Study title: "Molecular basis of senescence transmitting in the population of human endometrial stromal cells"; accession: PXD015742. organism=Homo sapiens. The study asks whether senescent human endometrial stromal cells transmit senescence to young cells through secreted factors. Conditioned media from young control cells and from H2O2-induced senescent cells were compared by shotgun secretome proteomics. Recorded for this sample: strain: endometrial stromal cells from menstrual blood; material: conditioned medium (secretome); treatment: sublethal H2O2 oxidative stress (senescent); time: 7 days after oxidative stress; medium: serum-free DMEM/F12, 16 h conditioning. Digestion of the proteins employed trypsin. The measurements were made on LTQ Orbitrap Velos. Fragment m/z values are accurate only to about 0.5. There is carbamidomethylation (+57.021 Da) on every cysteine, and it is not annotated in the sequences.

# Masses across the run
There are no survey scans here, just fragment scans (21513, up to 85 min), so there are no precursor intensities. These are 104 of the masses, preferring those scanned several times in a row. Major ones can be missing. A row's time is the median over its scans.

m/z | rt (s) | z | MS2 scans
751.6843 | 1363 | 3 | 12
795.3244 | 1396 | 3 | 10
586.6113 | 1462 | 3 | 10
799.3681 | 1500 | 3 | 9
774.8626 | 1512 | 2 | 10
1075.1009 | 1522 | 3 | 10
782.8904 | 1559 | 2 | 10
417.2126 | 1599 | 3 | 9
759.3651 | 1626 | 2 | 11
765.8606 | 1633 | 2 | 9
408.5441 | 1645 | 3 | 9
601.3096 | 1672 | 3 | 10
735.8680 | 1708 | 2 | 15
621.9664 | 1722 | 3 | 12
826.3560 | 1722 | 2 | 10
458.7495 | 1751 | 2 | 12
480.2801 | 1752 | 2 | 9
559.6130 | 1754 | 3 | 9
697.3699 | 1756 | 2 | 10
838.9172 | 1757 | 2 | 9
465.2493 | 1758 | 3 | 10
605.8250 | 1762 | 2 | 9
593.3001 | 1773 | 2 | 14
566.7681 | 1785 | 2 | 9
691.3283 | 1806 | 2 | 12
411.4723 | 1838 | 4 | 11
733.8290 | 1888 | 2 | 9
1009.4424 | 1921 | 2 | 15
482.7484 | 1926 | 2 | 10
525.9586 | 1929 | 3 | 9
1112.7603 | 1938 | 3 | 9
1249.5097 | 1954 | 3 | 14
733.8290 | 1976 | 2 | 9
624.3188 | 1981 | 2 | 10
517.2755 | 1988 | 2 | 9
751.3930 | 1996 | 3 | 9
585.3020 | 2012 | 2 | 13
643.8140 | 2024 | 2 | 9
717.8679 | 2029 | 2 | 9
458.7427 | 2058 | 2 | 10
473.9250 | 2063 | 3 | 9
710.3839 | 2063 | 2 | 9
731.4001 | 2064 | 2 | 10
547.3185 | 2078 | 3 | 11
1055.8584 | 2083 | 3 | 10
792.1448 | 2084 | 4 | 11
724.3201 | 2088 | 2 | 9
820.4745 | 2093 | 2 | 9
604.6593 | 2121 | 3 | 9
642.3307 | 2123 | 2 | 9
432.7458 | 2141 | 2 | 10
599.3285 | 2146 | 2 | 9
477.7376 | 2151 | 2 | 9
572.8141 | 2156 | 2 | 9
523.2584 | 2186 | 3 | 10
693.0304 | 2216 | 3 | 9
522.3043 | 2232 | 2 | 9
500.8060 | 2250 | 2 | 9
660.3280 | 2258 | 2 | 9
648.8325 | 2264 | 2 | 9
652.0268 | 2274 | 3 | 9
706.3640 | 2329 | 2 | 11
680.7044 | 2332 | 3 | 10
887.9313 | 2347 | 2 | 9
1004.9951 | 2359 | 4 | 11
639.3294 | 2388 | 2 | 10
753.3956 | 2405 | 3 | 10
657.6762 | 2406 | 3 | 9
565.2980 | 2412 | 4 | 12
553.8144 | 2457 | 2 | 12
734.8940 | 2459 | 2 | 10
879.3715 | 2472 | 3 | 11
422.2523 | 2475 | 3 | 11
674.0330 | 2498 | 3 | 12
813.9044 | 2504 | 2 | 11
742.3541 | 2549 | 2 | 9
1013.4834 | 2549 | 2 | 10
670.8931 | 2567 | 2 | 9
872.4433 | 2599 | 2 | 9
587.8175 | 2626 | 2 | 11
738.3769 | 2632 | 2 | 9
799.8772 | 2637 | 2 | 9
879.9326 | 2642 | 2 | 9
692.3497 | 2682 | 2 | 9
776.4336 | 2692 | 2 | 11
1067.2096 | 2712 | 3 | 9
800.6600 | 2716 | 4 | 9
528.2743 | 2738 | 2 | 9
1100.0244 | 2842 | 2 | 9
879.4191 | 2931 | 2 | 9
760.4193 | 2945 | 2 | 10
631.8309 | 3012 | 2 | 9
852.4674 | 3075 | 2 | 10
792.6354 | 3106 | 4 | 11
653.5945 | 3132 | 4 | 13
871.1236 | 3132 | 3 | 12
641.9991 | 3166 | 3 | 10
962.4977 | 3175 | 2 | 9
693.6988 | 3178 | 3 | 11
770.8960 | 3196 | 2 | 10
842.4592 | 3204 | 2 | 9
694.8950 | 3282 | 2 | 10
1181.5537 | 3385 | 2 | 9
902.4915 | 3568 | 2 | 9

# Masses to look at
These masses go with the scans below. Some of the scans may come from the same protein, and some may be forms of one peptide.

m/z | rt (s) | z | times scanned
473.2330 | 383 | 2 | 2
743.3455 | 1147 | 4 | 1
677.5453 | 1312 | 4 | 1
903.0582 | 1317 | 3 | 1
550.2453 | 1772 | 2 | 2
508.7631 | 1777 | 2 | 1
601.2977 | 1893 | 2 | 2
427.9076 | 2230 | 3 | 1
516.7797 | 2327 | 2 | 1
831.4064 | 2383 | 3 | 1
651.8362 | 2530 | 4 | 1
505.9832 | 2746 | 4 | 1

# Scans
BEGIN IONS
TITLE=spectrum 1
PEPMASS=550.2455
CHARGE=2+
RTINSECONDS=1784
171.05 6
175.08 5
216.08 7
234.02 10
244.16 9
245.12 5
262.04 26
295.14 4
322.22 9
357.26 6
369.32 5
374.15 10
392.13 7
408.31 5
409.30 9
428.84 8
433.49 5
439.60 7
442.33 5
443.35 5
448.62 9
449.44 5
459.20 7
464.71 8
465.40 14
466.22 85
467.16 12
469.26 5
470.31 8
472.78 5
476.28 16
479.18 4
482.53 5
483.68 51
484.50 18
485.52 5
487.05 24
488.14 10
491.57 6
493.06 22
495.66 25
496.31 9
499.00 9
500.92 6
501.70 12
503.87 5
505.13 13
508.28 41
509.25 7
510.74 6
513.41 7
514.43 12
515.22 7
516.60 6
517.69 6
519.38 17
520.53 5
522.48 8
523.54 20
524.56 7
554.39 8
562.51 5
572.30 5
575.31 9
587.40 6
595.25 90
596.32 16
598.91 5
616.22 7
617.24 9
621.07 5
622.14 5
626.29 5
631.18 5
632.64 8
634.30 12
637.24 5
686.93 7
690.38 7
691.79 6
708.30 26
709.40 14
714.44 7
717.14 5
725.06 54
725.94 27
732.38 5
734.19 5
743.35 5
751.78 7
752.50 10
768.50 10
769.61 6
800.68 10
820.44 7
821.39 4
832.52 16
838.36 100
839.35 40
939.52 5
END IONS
Top candidate: SSSM[Oxidation]ADRSSR
Certainty: 60%
Other candidates: CETNSVFDK (prob. 15%)
More than one sequence is compatible with the scan.
From: BAG family molecular chaperone regulator 2 (BAG2, O95816), if the peptide is right
Peak identities (top candidate):
a3 234.02
b3-H2O or y2-H2O 244.16
b3 or y2 262.04
b4 409.30
y4 505.13
b6 595.25
b6 isotope 596.32
b7-NH3 734.19
y7 838.36
y7 isotope 839.35

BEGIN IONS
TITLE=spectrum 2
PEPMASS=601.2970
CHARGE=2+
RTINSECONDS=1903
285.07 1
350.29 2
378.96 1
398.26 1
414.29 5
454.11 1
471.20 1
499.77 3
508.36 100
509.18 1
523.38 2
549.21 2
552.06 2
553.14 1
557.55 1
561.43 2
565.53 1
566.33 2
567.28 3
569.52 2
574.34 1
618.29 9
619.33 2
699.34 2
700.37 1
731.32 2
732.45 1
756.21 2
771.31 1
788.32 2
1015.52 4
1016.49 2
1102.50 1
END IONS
Top candidate: VSATSTFSHHK
Certainty: 60%
From: Mucin-16 (MUC16, Q8WXI7), if the peptide is right
Peak identities:
y4 508.36
y4 isotope 509.18
y10 2+ 552.06
y6 756.21
y9 1015.52
y9 isotope 1016.49

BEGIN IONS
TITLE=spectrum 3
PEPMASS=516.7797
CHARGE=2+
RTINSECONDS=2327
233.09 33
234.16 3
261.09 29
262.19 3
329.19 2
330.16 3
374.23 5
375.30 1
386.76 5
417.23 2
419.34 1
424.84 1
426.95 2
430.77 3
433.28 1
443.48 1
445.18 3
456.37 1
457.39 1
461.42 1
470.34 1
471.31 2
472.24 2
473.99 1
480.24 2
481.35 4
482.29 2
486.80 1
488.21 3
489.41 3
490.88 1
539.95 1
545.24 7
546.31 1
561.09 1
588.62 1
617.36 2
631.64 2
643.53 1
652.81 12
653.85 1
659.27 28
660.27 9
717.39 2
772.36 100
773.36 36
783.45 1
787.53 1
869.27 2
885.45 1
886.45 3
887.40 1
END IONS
Top candidate: EMLERLNK
Certainty: 50%
From: Filensin (BFSP1, Q12934), if the peptide is right
Peak identities:
a2 233.09
b2 or y2 261.09
b5 or y5 659.27
y6 or b6 772.36

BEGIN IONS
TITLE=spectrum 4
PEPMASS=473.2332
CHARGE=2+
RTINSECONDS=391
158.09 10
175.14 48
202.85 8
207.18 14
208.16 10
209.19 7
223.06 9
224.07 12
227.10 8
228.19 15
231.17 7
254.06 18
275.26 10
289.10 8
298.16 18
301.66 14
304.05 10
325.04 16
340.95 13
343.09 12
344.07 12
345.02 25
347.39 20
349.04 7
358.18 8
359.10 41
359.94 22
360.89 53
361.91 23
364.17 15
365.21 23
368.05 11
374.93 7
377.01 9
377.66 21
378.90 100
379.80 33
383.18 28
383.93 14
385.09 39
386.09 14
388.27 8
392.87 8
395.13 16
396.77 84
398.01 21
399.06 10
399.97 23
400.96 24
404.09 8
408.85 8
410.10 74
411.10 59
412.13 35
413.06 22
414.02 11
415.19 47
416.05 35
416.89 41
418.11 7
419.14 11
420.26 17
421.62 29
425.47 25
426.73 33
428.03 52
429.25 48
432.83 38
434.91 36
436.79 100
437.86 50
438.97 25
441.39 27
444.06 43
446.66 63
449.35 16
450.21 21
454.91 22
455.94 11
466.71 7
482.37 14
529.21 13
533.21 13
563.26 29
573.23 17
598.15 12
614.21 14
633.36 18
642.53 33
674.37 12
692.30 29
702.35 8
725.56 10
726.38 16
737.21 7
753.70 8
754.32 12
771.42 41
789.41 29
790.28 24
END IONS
Top candidate: RPEVCER
Certainty: 90%
From: Thrombospondin-2 (THBS2, P35442)
Peak identities:
y1 175.14
b2 254.06
y2 304.05
b3-H2O 365.21
b3 383.18
b4 482.37
y4 563.26
b5 642.53
y5 692.30
b6 771.42
y6 789.41

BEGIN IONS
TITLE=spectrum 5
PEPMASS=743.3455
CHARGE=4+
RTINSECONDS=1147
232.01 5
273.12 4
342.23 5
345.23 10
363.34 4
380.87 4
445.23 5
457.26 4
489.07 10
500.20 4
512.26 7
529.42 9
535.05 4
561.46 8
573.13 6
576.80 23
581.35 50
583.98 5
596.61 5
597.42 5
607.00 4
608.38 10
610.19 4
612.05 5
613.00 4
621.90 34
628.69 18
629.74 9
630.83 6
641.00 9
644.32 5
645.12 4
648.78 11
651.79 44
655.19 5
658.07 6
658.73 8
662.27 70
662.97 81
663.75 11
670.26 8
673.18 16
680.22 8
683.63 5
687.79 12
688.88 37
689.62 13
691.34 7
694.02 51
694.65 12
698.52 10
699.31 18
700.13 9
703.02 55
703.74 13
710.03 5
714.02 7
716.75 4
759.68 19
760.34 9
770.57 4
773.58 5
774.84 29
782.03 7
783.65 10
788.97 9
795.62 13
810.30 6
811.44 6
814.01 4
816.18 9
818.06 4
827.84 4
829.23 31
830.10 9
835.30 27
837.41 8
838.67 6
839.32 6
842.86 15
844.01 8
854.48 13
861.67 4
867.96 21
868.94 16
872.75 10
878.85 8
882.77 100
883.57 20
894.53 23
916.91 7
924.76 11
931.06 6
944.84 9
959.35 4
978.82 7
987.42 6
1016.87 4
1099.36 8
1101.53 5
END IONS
Top candidate: TPDGGHSSQEIKSETSSNPSSPEICPNK
Certainty: 85%
From: Rap1 GTPase-activating protein 2 (RAP1GAP2, Q684P5)
Peak identities:
y11 2+ 621.90
b13 2+ 662.97
y14 2+ 759.68
y6 760.34

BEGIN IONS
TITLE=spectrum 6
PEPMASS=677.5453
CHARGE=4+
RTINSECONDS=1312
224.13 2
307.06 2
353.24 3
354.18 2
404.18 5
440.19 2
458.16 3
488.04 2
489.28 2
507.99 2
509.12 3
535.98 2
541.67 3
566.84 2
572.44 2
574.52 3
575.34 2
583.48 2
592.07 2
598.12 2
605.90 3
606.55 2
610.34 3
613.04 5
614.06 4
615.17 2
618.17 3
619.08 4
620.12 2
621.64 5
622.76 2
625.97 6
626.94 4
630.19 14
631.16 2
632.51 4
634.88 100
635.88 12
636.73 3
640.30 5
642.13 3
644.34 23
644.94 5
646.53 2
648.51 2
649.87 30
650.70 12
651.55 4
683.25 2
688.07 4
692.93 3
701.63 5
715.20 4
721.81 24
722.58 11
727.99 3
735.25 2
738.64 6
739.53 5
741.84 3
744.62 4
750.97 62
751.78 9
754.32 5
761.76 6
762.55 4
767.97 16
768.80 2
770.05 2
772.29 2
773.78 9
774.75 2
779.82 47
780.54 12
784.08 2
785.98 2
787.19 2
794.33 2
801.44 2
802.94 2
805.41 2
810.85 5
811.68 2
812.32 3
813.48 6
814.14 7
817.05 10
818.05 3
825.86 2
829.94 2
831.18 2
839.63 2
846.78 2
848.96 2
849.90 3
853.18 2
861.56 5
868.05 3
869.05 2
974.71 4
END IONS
Top candidate: DGPTSSTNPEVTHDPCNYHSHAGAR
Certainty: 99%
From: Repulsive guidance molecule B (RGMB, Q6NW40)
Peak identities:
b5 458.16
y17-H2O 3+ or y17-NH3 3+ 644.34
y19 3+ 721.81
y20 3+ 750.97
y21-H2O 3+ 773.78
y21 3+ 779.82

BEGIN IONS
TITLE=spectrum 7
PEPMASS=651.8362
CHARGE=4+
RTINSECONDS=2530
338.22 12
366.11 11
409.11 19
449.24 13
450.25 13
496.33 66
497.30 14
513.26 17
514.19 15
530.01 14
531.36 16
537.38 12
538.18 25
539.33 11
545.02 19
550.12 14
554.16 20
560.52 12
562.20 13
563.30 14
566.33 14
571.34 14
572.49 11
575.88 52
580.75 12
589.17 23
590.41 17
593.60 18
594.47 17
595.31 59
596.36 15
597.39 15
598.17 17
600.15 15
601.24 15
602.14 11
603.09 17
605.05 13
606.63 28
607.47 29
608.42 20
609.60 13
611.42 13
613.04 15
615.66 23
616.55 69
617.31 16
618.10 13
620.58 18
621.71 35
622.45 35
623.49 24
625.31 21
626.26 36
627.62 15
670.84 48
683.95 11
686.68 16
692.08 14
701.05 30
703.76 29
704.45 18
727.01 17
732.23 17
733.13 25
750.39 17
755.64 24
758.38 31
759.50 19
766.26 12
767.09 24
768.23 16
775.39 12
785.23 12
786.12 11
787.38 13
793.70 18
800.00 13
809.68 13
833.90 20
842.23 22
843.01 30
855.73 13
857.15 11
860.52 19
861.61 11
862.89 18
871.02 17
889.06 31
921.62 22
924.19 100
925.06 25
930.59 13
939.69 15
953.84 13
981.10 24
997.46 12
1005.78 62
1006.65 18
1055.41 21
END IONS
Top candidate: KITGIITTGSTMVEHNYYVSAYR
Certainty: 99%
From: Discoidin, CUB and LCCL domain-containing protein 2 (DCBLD2, Q96PD2)
Peak identities:
y2 338.22
y3 409.11
y4 496.33
y4 isotope 497.30
b5 513.26
b11 2+ 537.38
y5 595.31
y5 isotope 596.36
b12 2+ 603.09
b17 3+ 616.55
b6 626.26
b18 3+ 670.84
y11 2+ 701.05
y6 758.38
y6 isotope 759.50
y14 2+ 860.52
y15 2+ 889.06
b17 2+ 924.19
y16 2+ 939.69
b18 2+ 1005.78

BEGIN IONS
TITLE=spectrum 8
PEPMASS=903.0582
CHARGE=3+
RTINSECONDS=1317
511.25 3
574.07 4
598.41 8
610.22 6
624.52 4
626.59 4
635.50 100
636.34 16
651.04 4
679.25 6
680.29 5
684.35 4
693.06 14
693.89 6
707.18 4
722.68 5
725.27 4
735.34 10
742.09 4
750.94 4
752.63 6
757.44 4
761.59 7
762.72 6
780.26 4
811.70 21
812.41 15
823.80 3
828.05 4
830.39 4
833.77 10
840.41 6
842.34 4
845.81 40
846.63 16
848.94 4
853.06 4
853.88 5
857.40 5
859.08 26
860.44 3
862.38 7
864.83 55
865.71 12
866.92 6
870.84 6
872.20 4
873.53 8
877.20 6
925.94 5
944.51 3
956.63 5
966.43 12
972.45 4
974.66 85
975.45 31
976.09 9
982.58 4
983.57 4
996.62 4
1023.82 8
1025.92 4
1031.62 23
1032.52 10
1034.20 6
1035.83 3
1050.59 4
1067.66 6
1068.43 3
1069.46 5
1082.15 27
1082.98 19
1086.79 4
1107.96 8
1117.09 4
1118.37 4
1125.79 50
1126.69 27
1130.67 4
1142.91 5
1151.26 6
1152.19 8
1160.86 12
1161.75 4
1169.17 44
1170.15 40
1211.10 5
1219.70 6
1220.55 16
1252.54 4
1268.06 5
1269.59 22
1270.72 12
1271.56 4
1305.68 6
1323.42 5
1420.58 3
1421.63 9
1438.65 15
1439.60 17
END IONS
Top candidate: DGPTSSTNPEVTHDPCNYHSHAGAR
Certainty: 99%
From: Repulsive guidance molecule B (RGMB, Q6NW40)
Peak identities:
y5 511.25
y6 598.41
y11 2+ 635.50
y12 2+ 693.06
y7 735.34
y14 2+ 811.70
y23 3+ 845.81
b9 857.40
y24 3+ 864.83
y16 2+ 925.94
y17 2+ 974.66
y18 2+ 1031.62
y19 2+ 1082.15
y20 2+ 1125.79
y21 2+ 1169.17
y23 2+ 1268.06
y11 1269.59
y11 isotope 1270.72
b14-NH3 1421.63
b14 1438.65
b14 isotope 1439.60

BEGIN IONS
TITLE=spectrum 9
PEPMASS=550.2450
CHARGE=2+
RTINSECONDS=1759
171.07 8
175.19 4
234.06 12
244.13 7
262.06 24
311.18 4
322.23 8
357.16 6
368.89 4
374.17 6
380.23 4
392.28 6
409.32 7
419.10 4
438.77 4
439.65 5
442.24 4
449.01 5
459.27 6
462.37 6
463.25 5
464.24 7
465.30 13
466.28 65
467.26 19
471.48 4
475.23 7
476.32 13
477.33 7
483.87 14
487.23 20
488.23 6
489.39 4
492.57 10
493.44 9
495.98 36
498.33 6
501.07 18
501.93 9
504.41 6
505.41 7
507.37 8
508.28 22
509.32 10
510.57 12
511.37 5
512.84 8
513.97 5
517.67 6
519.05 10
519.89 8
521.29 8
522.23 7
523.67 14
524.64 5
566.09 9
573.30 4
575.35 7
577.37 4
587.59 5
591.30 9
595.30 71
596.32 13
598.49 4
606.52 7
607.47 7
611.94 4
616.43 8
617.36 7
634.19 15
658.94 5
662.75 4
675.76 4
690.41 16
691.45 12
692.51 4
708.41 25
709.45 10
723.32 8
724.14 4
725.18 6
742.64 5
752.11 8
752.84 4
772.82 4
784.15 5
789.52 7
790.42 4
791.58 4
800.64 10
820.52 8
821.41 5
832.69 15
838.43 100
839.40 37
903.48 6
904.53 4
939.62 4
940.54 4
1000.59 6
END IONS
Top candidate: SSSM[Oxidation]ADRSSR
Certainty: 60%
Other candidates: CETNSVFDK (prob. 15%)
More than one sequence is compatible with the scan.
From: BAG family molecular chaperone regulator 2 (BAG2, O95816), if the peptide is right
Peak identities (top candidate):
a3 234.06
y2 or b3 262.06
b4 409.32
y4 505.41
b6 595.30
b6 isotope 596.32
y6 691.45
y6 isotope 692.51
y7 838.43
y7 isotope 839.40

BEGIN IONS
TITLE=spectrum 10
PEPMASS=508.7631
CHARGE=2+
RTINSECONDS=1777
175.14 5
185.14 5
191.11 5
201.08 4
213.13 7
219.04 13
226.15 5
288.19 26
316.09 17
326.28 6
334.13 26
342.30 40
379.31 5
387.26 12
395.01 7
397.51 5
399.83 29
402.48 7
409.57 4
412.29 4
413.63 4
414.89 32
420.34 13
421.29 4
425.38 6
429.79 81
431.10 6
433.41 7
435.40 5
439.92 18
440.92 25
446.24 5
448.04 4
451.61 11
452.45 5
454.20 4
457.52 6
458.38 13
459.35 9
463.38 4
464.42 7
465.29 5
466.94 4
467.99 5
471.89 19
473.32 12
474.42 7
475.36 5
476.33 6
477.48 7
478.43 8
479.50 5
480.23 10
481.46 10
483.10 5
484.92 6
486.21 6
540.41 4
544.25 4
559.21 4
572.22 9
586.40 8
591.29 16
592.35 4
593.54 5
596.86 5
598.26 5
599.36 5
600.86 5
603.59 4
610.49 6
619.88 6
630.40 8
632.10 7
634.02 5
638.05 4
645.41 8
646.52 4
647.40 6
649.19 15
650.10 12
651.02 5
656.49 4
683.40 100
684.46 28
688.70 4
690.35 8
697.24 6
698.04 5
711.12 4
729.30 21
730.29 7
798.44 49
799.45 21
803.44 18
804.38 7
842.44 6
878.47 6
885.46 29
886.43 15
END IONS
Top candidate: MSPEVALNR
Certainty: 98%
From: BRISC and BRCA1-A complex member 2 (BABAM2, Q9NXR7)
Peak identities:
y1 175.14
a2 191.11
b2-H2O 201.08
b2 219.04
a3 288.19
b3 316.09
y6-H2O 2+ 342.30
y7 2+ 399.83
y4 473.32
b5 544.25
y5 572.22
y6-H2O 683.40
y6-H2O isotope 684.46
y7 798.44
y7 isotope 799.45
b8 842.44
y8 885.46
y8 isotope 886.43

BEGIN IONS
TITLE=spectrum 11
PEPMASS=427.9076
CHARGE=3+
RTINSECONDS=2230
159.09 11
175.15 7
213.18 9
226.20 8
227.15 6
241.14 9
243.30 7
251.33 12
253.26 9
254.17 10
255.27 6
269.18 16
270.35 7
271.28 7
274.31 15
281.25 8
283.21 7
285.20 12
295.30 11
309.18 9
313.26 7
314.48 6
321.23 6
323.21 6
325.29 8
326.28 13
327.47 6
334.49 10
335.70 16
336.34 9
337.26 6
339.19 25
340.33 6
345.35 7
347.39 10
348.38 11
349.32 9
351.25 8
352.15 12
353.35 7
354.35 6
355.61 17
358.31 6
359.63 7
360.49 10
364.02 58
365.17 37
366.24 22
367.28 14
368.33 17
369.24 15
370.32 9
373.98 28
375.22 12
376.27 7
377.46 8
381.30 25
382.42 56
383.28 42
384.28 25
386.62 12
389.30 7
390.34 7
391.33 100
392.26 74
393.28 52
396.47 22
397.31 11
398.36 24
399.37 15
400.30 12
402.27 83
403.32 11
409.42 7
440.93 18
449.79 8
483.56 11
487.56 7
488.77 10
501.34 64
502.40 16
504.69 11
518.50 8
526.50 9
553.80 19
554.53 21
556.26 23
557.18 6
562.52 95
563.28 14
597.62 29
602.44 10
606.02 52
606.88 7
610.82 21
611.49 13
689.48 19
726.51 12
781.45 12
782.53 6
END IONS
Top candidate: ASFHIPQVQVR
Certainty: 99%
From: Programmed cell death 1 ligand 2 (PDCD1LG2, Q9BQ51)
Peak identities:
b2 159.09
y1 175.15
y2 274.31
y6 2+ 364.02
b7-H2O 2+ 382.42
b7 2+ 391.33
y3 402.27
y3 isotope 403.32
b8 2+ 440.93
y8 2+ 488.77
y4 501.34
y4 isotope 502.40
b9 2+ 504.69
b10 2+ 554.53
b5 556.26
b5 isotope 557.18
y9 2+ 562.52
y10 2+ 606.02
y6 726.51
b7 781.45
b7 isotope 782.53

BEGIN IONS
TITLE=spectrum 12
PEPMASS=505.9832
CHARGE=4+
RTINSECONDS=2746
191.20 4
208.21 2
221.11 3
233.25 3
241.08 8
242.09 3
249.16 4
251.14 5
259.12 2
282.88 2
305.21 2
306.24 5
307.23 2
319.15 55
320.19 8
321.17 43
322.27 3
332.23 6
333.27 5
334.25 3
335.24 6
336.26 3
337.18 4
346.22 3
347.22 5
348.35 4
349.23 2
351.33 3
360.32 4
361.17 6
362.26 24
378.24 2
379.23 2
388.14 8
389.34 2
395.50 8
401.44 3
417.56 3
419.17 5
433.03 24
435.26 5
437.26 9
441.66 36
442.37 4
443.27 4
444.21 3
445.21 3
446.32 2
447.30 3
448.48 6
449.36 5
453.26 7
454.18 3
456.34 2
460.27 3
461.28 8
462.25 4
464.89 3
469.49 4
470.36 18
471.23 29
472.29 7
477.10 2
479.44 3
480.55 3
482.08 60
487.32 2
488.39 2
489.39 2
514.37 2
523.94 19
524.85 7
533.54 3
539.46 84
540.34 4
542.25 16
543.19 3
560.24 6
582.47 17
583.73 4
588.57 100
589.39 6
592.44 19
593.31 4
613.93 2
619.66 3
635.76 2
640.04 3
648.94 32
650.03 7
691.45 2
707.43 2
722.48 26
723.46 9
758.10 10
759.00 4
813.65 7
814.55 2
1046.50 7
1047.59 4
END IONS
Top candidate: FTQAKFDSEM[Oxidation]PCETVSK
Certainty: 40%
From: Kinesin-like protein KIF16B (KIF16B, Q96L93), if the peptide is right
Peak identities:
b2 249.16
b6 2+ or y6 2+ 362.26
y10 2+ or b10-H2O 2+ 592.44

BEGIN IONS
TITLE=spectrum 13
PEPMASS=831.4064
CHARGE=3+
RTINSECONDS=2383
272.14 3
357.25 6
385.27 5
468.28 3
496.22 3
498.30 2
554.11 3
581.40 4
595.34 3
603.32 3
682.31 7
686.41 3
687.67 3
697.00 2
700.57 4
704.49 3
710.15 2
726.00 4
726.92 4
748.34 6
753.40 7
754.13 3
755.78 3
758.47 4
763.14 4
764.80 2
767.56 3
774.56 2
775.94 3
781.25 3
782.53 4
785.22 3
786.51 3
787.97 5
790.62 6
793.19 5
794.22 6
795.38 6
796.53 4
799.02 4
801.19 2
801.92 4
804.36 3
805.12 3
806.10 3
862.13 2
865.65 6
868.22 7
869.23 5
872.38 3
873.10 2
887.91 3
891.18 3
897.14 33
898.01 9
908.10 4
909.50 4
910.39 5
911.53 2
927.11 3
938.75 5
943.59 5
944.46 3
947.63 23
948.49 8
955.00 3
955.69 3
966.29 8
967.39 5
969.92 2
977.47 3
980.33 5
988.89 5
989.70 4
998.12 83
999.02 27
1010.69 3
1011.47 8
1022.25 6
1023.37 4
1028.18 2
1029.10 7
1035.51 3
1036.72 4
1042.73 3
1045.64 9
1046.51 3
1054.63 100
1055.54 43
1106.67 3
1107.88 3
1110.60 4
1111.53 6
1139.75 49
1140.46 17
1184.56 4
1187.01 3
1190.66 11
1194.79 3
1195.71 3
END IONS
Against scan 7, this peptide measures about 112.12 Da lighter. Shared peaks include that scan's y4, y5 and y6.
Top candidate: ITGIITTGSTM[Oxidation]VEHNYYVSAYR
Certainty: 99%
From: Discoidin, CUB and LCCL domain-containing protein 2 (DCBLD2, Q96PD2)
Peak identities:
b3 272.14
b4 385.27
y4 496.22
b5 498.30
y5 595.34
y6 758.47
y15 2+ 897.14
y16 2+ 947.63
y17 2+ 998.12
y8 1035.51
y18-H2O 2+ 1045.64
y18 2+ 1054.63
y20 2+ 1139.75

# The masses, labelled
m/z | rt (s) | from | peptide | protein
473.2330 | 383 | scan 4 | RPEVCER | THBS2
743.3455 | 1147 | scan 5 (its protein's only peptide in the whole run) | TPDGGHSSQEIKSETSSNPSSPEICPNK | RAP1GAP2 (rests on one peptide)
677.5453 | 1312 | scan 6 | DGPTSSTNPEVTHDPCNYHSHAGAR | RGMB
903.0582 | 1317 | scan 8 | DGPTSSTNPEVTHDPCNYHSHAGAR | RGMB
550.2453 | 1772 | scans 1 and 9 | SSSM[Oxidation]ADRSSR (uncertain) | BAG2, if the peptide is right
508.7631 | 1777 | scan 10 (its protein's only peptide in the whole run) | MSPEVALNR | BABAM2 (rests on one peptide)
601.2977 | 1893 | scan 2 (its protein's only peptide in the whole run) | VSATSTFSHHK (uncertain) | MUC16, if the peptide is right (rests on one peptide)
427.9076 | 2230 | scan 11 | ASFHIPQVQVR | PDCD1LG2
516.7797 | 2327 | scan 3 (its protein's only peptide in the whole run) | EMLERLNK (only a guess) | BFSP1, if the peptide is right (rests on one peptide)
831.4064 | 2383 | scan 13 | ITGIITTGSTM[Oxidation]VEHNYYVSAYR | DCBLD2
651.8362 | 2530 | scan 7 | KITGIITTGSTMVEHNYYVSAYR | DCBLD2
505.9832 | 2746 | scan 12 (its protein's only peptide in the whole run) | FTQAKFDSEM[Oxidation]PCETVSK (only a guess) | KIF16B, if the peptide is right (rests on one peptide)

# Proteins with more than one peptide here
- Scans 7 and 13: 2 peptides of Discoidin, CUB and LCCL domain-containing protein 2 (DCBLD2, Q96PD2). These scans cover residues 360-382 of its 775 residues.